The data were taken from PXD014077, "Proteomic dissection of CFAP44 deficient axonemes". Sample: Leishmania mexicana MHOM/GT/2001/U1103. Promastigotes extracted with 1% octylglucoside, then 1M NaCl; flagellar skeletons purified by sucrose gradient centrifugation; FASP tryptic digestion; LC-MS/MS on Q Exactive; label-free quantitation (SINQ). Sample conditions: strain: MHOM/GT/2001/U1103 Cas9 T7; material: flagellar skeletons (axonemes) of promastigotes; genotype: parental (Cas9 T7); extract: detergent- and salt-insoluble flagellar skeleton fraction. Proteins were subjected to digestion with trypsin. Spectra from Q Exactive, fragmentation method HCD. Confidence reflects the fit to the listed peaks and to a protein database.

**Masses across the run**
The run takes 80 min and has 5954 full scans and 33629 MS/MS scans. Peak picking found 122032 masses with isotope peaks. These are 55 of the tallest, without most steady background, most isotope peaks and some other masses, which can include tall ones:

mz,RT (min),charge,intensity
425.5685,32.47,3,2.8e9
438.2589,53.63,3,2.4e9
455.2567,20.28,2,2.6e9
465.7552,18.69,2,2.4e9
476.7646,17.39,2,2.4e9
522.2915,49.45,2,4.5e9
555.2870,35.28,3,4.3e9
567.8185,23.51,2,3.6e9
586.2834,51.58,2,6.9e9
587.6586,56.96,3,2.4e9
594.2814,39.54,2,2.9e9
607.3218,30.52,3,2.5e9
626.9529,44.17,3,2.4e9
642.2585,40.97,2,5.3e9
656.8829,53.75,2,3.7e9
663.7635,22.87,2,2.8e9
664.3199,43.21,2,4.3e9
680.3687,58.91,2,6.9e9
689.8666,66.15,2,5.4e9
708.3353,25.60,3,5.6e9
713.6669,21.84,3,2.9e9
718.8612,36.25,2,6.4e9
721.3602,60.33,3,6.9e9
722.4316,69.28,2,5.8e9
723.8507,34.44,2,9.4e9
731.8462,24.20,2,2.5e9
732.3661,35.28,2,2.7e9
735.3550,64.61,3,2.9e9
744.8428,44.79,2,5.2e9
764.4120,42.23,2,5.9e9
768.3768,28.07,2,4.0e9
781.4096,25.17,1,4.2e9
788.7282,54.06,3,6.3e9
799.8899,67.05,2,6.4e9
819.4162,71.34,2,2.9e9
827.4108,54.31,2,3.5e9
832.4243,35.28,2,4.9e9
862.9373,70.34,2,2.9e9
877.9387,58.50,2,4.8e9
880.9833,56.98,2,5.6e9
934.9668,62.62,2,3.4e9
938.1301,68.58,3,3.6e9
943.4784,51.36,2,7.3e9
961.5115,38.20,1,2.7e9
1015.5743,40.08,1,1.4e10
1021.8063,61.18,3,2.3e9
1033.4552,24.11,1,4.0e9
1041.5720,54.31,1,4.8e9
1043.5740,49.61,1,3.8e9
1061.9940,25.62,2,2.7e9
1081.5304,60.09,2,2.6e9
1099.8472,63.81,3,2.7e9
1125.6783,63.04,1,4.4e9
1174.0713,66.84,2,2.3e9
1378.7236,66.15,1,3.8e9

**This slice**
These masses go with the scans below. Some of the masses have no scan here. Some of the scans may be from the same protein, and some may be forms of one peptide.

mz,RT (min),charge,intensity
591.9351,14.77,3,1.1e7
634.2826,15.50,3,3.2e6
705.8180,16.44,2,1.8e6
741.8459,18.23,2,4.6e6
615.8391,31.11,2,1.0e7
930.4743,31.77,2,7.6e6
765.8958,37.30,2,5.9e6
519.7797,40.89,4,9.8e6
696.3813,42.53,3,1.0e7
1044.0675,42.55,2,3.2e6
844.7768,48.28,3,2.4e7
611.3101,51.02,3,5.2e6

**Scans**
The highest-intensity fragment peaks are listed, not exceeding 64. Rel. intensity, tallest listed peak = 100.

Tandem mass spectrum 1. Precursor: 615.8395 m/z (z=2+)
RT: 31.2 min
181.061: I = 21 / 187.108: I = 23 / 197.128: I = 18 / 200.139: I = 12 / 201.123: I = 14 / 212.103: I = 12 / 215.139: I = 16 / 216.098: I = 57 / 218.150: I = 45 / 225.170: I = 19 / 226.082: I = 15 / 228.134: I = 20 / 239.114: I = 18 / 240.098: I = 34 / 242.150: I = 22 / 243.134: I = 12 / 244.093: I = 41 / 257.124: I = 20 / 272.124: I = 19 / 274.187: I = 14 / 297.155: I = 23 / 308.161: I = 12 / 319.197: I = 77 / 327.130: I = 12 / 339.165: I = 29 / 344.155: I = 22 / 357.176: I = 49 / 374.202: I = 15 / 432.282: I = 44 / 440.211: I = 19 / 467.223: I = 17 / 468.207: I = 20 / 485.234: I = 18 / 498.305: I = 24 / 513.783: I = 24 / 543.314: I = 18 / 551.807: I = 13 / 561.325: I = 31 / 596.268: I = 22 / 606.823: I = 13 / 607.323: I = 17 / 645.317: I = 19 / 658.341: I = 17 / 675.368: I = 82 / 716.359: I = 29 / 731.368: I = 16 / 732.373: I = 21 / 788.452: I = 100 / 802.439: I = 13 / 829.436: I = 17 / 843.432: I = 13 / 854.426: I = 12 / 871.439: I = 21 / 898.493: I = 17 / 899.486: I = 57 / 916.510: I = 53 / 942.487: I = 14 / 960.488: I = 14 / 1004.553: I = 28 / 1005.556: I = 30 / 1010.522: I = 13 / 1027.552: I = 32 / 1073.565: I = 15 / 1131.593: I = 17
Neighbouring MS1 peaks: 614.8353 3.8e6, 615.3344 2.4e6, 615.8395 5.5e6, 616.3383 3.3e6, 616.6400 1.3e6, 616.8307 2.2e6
Peak assignments:
* 218.150 = y2 +AK
* 319.197 = y3 +T
* 432.282 = y4 +L
* 561.325 = y5 +E
* 675.368 = y6 +N
* 788.452 = y7 +L
* 916.510 = y8 +Q
* 1131.593 = y10 +SQ
* 187.108 = b2 +VS
* 200.139 = y2-H2O
* 201.123 = y2-NH3
* 543.314 = y5-H2O
* 658.341 = y6-NH3
* 898.493 = y8-H2O
* 899.486 = y8-NH3
* 513.783 = y9-H2O(2+)
* 297.155 = b3-H2O
* 607.323 = precursor-NH3(2+)
* 197.128 = LT-H2O internal
* 215.139 = LT internal
* 216.098 = SQ internal
* 226.082 = NE-H2O internal
* 228.134 = LN internal
* 242.150 = QL internal
* 243.134 = EL internal
* 244.093 = NE internal
* 257.124 = QQ internal
* 339.165 = LNE-H2O internal
* 344.155 = SQQ internal
* 357.176 = LNE internal
* 485.234 = QLNE internal
Putative peptide: VSQQLNELTAK
P(correct): 0.99
Source protein: Uncharacterized protein (LMXM_26_2300, E9AYL0)

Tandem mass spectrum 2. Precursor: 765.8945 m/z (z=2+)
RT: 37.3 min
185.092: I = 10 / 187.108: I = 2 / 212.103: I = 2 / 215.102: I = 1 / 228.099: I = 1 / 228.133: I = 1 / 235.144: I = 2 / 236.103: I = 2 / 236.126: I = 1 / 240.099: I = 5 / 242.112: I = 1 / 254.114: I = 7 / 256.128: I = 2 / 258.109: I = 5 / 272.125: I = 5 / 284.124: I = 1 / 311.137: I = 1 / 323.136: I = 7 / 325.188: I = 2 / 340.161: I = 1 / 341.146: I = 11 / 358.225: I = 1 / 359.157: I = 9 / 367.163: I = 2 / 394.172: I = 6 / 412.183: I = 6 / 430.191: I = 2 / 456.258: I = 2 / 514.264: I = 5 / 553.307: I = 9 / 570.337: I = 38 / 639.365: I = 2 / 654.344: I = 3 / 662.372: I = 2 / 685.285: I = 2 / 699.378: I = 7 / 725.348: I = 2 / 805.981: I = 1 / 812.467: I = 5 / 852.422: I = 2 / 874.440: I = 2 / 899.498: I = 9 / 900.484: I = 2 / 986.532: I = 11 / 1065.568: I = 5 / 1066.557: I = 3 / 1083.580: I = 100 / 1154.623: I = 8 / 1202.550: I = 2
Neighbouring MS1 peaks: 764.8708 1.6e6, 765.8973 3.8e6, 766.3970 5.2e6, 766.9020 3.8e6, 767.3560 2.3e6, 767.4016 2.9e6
Peak assignments:
* 570.337 = y5
* 699.378 = y6 +E
* 812.467 = y7 +L
* 899.498 = y8 +S
* 986.532 = y9 +S
* 1083.580 = y10 +P
* 1154.623 = y11 +A
* 456.258 = y4-NH3
* 553.307 = y5-NH3
* 1065.568 = y10-H2O
* 1066.557 = y10-NH3
* 258.109 = b3-H2O
* 359.157 = b4-H2O
* 430.191 = b5-H2O
* 185.092 = PS internal
* 212.103 = PN internal
* 228.133 = NL internal
* 254.114 = PSS-H2O internal
* 256.128 = APS internal
* 272.125 = PSS internal
* 323.136 = EPN-H2O internal
* 325.188 = PNL internal
* 341.146 = EPN internal
Putative peptide: SSTTAPSSLEPNLAR
P(correct): 0.99
Source protein: Uncharacterized protein (LMXM_26_1190, E9AY98)

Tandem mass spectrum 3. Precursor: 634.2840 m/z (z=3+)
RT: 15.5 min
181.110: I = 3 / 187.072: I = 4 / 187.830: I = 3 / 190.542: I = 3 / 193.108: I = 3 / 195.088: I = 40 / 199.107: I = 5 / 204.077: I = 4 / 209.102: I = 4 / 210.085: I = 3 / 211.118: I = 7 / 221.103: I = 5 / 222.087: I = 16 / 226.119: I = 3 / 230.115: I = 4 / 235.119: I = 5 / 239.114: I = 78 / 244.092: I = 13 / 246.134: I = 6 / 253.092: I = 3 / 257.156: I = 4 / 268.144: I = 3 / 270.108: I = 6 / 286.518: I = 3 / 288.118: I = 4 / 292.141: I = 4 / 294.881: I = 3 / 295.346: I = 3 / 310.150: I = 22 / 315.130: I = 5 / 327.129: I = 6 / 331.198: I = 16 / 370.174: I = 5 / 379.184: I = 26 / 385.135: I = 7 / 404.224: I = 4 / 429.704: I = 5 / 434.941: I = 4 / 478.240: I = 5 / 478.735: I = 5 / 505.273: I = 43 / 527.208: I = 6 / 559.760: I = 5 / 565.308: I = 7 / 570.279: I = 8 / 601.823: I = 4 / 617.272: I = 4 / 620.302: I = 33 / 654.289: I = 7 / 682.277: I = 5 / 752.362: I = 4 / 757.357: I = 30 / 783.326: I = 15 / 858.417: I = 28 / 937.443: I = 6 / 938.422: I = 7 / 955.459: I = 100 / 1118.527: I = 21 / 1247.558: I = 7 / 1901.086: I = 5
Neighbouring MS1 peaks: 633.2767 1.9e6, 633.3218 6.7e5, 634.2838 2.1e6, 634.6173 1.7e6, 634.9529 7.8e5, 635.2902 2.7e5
Peak assignments:
* 404.224 = y3 +TQR
* 505.273 = y4 +T
* 620.302 = y5 +D
* 757.357 = y6 +H
* 379.184 = y6(2+)
* 858.417 = y7 +T
* 429.704 = y7(2+)
* 955.459 = y8 +P
* 478.240 = y8(2+)
* 1118.527 = y9 +Y
* 559.760 = y9(2+)
* 1247.558 = y10 +E
* 239.114 = b2 +TH
* 310.150 = b3 +A
* 654.289 = b7
* 783.326 = b8 +E
* 370.174 = y6-H2O(2+)
* 937.443 = y8-H2O
* 938.422 = y8-NH3
* 221.103 = b2-H2O
* 292.141 = b3-H2O
* 211.118 = a2
* 181.110 = HA-CO internal
* 187.072 = AD internal
* 199.107 = PT internal
* 209.102 = HA internal
* 230.115 = TQ internal
* 253.092 = HD internal
* 270.108 = GTE-H2O internal
* 288.118 = GTE internal
Putative peptide: THAADGTEYPTHDTTQR
P(correct): 0.99
Source protein: Uncharacterized protein (LMXM_08_29_1380, E9ALT4)
Looks chimeric with: GDAAAGC[Carbamidomethyl]DSGPTASDPHPSK, charge 3, m/z 633.28; its peaks: b3 244.092, b4 315.130, y3 331.198, y5 565.308

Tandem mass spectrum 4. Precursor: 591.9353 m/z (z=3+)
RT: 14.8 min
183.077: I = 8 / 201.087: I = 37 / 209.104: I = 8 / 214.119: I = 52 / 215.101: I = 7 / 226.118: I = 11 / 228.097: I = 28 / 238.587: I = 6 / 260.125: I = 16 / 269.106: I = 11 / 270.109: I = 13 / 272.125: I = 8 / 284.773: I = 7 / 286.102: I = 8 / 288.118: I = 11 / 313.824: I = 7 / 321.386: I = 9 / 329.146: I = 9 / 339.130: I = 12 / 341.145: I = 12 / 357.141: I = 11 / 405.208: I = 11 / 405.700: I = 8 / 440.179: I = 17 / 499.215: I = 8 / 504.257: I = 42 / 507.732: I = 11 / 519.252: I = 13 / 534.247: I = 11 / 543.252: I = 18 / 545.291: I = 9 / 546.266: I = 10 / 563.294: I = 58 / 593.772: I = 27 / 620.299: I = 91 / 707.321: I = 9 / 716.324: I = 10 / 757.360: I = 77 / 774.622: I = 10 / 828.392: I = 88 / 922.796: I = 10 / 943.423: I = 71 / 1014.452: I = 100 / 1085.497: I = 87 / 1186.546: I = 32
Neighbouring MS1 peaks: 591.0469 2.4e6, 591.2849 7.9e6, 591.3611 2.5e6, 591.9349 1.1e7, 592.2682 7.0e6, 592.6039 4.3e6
Peak assignments:
* 405.208 = y3 +TER
* 519.252 = y4 +N
* 620.299 = y5 +T
* 757.360 = y6 +H
* 828.392 = y7 +A
* 943.423 = y8 +D
* 1014.452 = y9 +A
* 507.732 = y9(2+)
* 1085.497 = y10 +A
* 543.252 = y10(2+)
* 1186.546 = y11 +T
* 593.772 = y11(2+)
* 716.324 = y14(2+) +SSA
* 214.119 = b3 +AAA
* 405.700 = y7-H2O(2+)
* 534.247 = y10-H2O(2+)
* 707.321 = y14-H2O(2+)
* 499.215 = b6-H2O
* 183.077 = AE-H2O internal
* 201.087 = AE internal
* 209.104 = AH internal
* 260.125 = SAT internal
* 270.109 = AES-H2O internal
* 272.125 = AAE internal
* 288.118 = AES internal
* 329.146 = AADA internal
Putative peptide: AAAESSATAADAHTNTER
P(correct): 0.90
Source protein: Uncharacterized protein (LMXM_26_2300, E9AYL0)

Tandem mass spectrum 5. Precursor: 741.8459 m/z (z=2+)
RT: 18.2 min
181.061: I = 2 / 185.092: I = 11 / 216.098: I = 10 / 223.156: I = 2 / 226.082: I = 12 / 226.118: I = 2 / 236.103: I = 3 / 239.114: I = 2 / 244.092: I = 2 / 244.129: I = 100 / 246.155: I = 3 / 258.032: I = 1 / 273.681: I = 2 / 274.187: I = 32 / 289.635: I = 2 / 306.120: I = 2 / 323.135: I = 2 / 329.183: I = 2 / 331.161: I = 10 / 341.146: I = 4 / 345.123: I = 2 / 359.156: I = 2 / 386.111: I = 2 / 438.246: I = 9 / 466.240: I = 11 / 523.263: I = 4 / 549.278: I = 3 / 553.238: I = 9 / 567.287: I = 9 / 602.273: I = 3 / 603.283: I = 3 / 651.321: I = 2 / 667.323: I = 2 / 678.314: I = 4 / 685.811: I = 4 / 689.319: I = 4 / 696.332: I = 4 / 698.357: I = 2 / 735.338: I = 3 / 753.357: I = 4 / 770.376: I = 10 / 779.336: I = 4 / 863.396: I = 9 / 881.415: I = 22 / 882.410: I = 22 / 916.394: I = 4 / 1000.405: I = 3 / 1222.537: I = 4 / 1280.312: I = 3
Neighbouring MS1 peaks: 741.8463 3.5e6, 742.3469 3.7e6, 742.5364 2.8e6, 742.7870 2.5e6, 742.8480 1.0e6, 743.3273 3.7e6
Peak assignments:
* 244.129 = y3 +PGA
* 331.161 = y4 +S
* 602.273 = y7 +PSS
* 916.394 = y10 +EGQ
* 216.098 = b2 +SQ
* 329.183 = b3 +L
* 466.240 = b4 +H
* 567.287 = b5 +T
* 696.332 = b6 +E
* 753.357 = b7 +G
* 881.415 = b8 +Q
* 226.118 = y3-H2O
* 689.319 = y14-H2O(2+)
* 549.278 = b5-H2O
* 678.314 = b6-H2O
* 735.338 = b7-H2O
* 863.396 = b8-H2O
* 1222.537 = b12-NH3
* 438.246 = a4
* 185.092 = PS internal
* 239.114 = HT internal
* 359.156 = PSSS internal
* 882.410 = b8 isotope
Putative peptide: SQLHTEGQPSSSPGA
P(correct): 0.99
Source protein: Uncharacterized protein (LMXM_26_1190, E9AY98)

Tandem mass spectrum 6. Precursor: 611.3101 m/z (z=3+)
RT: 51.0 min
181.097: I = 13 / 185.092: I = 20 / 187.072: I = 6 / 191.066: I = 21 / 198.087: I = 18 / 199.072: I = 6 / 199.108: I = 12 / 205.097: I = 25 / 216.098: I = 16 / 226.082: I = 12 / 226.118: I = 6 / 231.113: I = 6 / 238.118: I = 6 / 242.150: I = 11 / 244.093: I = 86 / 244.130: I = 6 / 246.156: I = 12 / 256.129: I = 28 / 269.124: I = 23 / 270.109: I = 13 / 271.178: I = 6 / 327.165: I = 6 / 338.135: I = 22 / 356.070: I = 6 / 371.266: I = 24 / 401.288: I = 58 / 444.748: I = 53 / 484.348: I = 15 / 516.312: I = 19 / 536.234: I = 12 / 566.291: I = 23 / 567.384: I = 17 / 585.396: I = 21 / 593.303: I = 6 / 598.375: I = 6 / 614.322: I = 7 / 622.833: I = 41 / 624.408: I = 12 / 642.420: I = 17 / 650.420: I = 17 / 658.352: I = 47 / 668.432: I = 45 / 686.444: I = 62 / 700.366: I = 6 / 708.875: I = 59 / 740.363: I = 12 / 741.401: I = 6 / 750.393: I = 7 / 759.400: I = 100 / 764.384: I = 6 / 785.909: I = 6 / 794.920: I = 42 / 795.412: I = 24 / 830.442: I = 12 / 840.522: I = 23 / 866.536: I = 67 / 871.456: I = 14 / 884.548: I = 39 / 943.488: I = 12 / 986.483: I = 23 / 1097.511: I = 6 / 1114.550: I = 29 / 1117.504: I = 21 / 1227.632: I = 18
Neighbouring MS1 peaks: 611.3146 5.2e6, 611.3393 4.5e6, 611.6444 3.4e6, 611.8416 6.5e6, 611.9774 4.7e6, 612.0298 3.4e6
Peak assignments:
* 401.288 = y3 +LLR
* 516.312 = y4 +D
* 444.748 = y7(2+) +SER
* 566.291 = y9(2+) +QD
* 622.833 = y10(2+) +L
* 658.352 = y11(2+) +A
* 708.875 = y12(2+) +T
* 759.400 = y13(2+) +T
* 794.920 = y14(2+) +A
* 830.442 = y15(2+) +A
* 244.093 = b3 +GDA
* 271.178 = y2-NH3
* 871.456 = y7-NH3
* 986.483 = y8-NH3
* 1114.550 = y9-NH3
* 1227.632 = y10-NH3
* 614.322 = y10-NH3(2+)
* 700.366 = y12-NH3(2+)
* 750.393 = y13-H2O(2+)
* 785.909 = y14-H2O(2+)
* 226.082 = b3-H2O
* 216.098 = a3
* 187.072 = DA internal
* 226.118 = AAT-H2O internal
* 242.150 = LQ internal
* 244.130 = AAT internal
Putative peptide: GDAATTALQDSERDLLR
P(correct): 0.99
Source protein: Uncharacterized protein (LMXM_26_1190, E9AY98)

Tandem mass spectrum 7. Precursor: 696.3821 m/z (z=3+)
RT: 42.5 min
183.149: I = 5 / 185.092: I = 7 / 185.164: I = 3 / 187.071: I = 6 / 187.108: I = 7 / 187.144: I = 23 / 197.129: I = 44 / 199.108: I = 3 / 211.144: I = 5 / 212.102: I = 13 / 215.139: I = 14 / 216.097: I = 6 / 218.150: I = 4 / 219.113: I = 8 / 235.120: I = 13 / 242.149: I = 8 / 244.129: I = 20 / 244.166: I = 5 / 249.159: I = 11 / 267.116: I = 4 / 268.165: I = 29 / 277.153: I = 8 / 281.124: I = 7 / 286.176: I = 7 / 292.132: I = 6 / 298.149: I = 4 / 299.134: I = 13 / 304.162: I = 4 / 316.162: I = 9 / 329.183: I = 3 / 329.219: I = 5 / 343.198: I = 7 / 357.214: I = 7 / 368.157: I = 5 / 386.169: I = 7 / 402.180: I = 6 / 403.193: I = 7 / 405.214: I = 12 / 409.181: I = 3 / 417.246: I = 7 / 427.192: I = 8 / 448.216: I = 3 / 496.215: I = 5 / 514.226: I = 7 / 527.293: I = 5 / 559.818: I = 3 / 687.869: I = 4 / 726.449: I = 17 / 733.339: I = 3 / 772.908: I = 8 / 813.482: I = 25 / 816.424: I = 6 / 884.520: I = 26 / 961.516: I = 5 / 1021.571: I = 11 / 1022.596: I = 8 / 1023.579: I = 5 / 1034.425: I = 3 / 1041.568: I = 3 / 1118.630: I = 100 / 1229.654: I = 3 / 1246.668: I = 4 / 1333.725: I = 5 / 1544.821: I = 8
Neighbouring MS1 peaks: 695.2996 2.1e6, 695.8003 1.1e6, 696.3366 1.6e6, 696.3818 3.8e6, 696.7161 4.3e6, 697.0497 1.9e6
Peak assignments:
* 304.162 = y2 +ER
* 417.246 = y3 +L
* 726.449 = y6 +PLV
* 813.482 = y7 +S
* 884.520 = y8 +A
* 1021.571 = y9 +H
* 1118.630 = y10 +P
* 559.818 = y10(2+)
* 1333.725 = y12 +SQ
* 1544.821 = y14 +PN
* 772.908 = y14(2+)
* 816.424 = y15(2+) +S
* 215.139 = b2 +IT
* 286.176 = b3 +A
* 357.214 = b4 +A
* 1229.654 = y11-NH3
* 197.129 = b2-H2O
* 268.165 = b3-H2O
* 187.144 = a2
* 329.219 = a4
* 183.149 = PL-CO internal
* 185.092 = SP internal
* 187.108 = VS internal
* 211.144 = PL internal
* 212.102 = PN internal
* 216.097 = SQ internal
* 235.120 = PH internal
* 242.149 = AAV internal
* 244.129 = TAA internal
* 281.124 = SPN-H2O internal
* 299.134 = SPN internal
* 329.183 = AAVS internal
* 343.198 = TAAV internal
* 386.169 = SPNS internal
* 427.192 = PNSQ internal
Putative peptide: ITAAVSPNSQPHASPLVLER
P(correct): 0.99
Source protein: Uncharacterized protein (LMXM_26_2300, E9AYL0)

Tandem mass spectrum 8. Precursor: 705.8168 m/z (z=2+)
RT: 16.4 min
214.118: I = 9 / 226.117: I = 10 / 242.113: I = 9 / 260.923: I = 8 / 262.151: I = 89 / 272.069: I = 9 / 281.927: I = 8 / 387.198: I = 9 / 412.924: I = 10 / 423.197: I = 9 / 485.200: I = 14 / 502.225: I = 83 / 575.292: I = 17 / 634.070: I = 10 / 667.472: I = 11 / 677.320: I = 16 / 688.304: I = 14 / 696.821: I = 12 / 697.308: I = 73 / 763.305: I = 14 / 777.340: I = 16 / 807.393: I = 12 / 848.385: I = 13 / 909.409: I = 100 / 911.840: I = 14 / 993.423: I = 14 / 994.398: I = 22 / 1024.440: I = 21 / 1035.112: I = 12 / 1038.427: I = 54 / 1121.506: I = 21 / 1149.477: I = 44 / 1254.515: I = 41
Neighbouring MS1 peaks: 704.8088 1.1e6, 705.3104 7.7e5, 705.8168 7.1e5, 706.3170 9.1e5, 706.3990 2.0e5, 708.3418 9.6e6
Peak assignments:
* 262.151 = y2 +SR
* 909.409 = y8
* 1024.440 = y9 +D
* 1254.515 = y11 +TE
* 387.198 = b3 +RTE
* 502.225 = b4 +D
* 763.305 = b6 +TC[Carbamidomethyl]
* 1149.477 = b10
* 485.200 = b4-NH3
* 697.308 = precursor-NH3(2+)
Putative peptide: RTEDTC[Carbamidomethyl]LGSESR
P(correct): 0.90
Source protein: Uncharacterized protein (LMXM_26_2300, E9AYL0)

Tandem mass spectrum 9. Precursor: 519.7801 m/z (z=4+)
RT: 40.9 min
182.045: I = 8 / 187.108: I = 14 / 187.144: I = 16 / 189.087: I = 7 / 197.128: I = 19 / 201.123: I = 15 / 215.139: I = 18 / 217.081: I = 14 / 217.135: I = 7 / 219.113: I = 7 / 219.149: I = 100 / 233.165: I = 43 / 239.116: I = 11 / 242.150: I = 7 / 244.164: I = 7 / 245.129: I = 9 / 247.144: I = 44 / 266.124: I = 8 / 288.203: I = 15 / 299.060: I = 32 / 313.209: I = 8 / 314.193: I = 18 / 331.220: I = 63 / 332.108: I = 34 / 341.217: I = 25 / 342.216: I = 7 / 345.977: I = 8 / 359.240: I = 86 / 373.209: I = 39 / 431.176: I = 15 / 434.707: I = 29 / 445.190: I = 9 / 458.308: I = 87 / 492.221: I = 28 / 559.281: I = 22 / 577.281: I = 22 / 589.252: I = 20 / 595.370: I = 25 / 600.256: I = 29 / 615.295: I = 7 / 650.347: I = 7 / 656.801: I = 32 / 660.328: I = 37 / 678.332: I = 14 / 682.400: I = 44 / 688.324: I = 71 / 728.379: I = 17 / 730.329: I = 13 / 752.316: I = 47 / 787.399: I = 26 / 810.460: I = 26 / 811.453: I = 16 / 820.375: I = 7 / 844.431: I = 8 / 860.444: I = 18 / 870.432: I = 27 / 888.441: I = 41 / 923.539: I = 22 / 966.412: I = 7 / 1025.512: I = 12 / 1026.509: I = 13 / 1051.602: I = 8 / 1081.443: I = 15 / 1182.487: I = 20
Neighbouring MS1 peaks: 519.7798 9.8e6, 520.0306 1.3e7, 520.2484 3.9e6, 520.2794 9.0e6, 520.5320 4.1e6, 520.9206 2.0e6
Peak assignments:
* 288.203 = y2 +LR
* 359.240 = y3 +A
* 458.308 = y4 +V
* 595.370 = y5 +H
* 682.400 = y6 +S
* 810.460 = y7 +Q
* 923.539 = y8 +L
* 1051.602 = y9 +Q
* 189.087 = b2 +ST
* 559.281 = b5 +VRD
* 688.324 = b6 +E
* 787.399 = b7 +V
* 888.441 = b8 +T
* 1025.512 = b9 +H
* 577.281 = b10(2+) +Q
* 342.216 = y3-NH3
* 870.432 = b8-H2O
* 660.328 = a6
* 860.444 = a8
* 445.190 = DEVT internal
* 1026.509 = b9 isotope
Putative peptide: STVRDEVTHQLQSHVALR
P(correct): 0.99
Source protein: Uncharacterized protein (LMXM_26_2300, E9AYL0)

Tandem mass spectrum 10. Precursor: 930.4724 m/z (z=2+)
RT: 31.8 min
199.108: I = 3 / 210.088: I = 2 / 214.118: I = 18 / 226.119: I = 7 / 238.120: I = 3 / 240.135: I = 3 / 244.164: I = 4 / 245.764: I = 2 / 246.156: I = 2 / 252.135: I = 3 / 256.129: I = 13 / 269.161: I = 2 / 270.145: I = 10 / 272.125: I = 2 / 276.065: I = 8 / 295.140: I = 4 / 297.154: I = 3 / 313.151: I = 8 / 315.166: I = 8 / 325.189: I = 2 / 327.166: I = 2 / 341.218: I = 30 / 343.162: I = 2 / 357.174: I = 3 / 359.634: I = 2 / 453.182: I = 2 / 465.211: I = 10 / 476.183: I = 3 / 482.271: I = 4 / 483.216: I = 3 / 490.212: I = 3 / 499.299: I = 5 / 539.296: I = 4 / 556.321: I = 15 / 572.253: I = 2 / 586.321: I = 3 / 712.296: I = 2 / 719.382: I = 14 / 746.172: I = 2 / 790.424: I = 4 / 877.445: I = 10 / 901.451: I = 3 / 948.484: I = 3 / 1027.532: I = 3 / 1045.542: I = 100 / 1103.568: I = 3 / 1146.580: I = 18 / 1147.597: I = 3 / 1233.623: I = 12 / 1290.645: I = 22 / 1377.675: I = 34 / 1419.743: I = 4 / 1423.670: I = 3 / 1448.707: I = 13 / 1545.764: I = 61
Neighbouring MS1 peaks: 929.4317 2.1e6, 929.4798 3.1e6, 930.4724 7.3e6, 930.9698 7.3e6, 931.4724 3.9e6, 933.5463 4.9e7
Peak assignments:
* 246.156 = y2 +AR
* 499.299 = y5 +PGV
* 556.321 = y6 +G
* 719.382 = y7 +Y
* 790.424 = y8 +A
* 877.445 = y9 +S
* 948.484 = y10 +A
* 1045.542 = y11 +P
* 1146.580 = y12 +T
* 1233.623 = y13 +S
* 1290.645 = y14 +G
* 1377.675 = y15 +S
* 1448.707 = y16 +A
* 1545.764 = y17 +P
* 214.118 = b3 +AAA
* 315.166 = b4 +T
* 482.271 = y5-NH3
* 539.296 = y6-NH3
* 1027.532 = y11-H2O
* 297.154 = b4-H2O
* 199.108 = TP internal
* 238.120 = PAS-H2O internal
* 252.135 = ATP-H2O internal
* 256.129 = PAS internal
* 270.145 = ATP internal
* 313.151 = PASG internal
* 325.189 = PGVA internal
* 327.166 = PASA internal
* 343.162 = GSTP internal
* 357.174 = TPAS internal
Putative peptide: AAATPASGSTPASAYGPGVAR
P(correct): 0.90
Source protein: Uncharacterized protein (LMXM_26_1190, E9AY98)

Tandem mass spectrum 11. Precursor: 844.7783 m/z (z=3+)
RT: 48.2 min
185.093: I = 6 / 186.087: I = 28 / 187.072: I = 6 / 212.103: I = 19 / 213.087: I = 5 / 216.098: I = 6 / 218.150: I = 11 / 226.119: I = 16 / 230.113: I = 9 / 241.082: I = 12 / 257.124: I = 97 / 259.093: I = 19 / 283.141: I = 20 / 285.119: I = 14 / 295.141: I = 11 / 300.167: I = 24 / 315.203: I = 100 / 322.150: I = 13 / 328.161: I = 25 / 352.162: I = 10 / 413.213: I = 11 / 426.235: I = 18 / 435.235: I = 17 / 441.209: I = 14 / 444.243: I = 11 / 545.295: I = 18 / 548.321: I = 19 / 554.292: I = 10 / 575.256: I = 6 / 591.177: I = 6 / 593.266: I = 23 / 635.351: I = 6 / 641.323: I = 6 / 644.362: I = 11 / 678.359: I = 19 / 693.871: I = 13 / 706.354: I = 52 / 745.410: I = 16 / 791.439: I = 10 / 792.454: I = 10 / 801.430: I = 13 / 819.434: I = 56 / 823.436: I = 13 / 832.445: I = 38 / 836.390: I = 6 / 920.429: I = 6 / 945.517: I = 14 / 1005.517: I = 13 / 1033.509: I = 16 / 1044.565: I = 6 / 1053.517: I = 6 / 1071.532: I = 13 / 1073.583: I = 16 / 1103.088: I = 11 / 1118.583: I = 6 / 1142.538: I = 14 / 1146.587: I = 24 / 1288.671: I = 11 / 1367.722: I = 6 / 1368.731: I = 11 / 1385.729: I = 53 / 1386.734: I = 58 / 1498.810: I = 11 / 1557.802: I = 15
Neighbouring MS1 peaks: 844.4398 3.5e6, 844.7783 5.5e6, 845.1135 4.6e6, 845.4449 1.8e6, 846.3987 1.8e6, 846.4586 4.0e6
Peak assignments:
* 218.150 = y2 +AK
* 315.203 = y3 +P
* 444.243 = y4 +E
* 545.295 = y5 +T
* 644.362 = y6 +V
* 745.410 = y7 +T
* 832.445 = y8 +S
* 945.517 = y9 +L
* 1073.583 = y11 +GA
* 1288.671 = y14 +GGT
* 1385.729 = y15 +P
* 1498.810 = y16 +L
* 257.124 = b3 +AAN
* 328.161 = b4 +A
* 920.429 = b10
* 1033.509 = b11 +L
* 1146.587 = b12 +L
* 426.235 = y4-H2O
* 1367.722 = y15-H2O
* 300.167 = a4
* 1005.517 = a11
* 185.093 = PS internal
* 186.087 = AN internal
* 212.103 = PGG internal
* 216.098 = GGT internal
* 230.113 = TGA internal
* 283.141 = NAP internal
* 322.150 = PSH internal
* 435.235 = PSHL internal
* 441.209 = PGGTGA internal
* 548.321 = PSHLL internal
* 593.266 = PSSPSH internal
* 1368.731 = y15-H2O isotope
* 1386.734 = y15 isotope
Putative peptide: AANAPSSPSHLLPGGTGALSTVTEPAK as its M+1 isotope
P(correct): 0.99
Source protein: Uncharacterized protein (LMXM_26_1190, E9AY98)

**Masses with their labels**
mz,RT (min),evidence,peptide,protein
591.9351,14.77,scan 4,AAAESSATAADAHTNTER,Uncharacterized protein (E9AYL0)
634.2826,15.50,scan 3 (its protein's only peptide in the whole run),THAADGTEYPTHDTTQR,Uncharacterized protein (E9ALT4) (rests on one peptide)
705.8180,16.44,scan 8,RTEDTC[Carbamidomethyl]LGSESR,Uncharacterized protein (E9AYL0)
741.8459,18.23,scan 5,SQLHTEGQPSSSPGA,Uncharacterized protein (E9AY98)
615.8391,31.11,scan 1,VSQQLNELTAK,Uncharacterized protein (E9AYL0)
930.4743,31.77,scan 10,AAATPASGSTPASAYGPGVAR,Uncharacterized protein (E9AY98)
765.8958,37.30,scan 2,SSTTAPSSLEPNLAR,Uncharacterized protein (E9AY98)
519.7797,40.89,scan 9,STVRDEVTHQLQSHVALR,Uncharacterized protein (E9AYL0)
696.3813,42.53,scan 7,ITAAVSPNSQPHASPLVLER,Uncharacterized protein (E9AYL0)
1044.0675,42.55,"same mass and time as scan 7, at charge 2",ITAAVSPNSQPHASPLVLER,Uncharacterized protein (E9AYL0)
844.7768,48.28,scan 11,AANAPSSPSHLLPGGTGALSTVTEPAK as its M+1 isotope,Uncharacterized protein (E9AY98)
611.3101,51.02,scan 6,GDAATTALQDSERDLLR,Uncharacterized protein (E9AY98)

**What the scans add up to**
- Scans 1, 4, 7, 8 and 9: 5 peptides of Uncharacterized protein (LMXM_26_2300, E9AYL0). These scans cover residues 273-284, 520-550, 571-588 and 1001-1018 of its 1241 residues.
- Scans 2, 5, 6, 10 and 11: 5 peptides of Uncharacterized protein (LMXM_26_1190, E9AY98). These scans cover residues 985-999, 1276-1302, 1324-1344, 1544-1558 and 1717-1733 of its 1771 residues.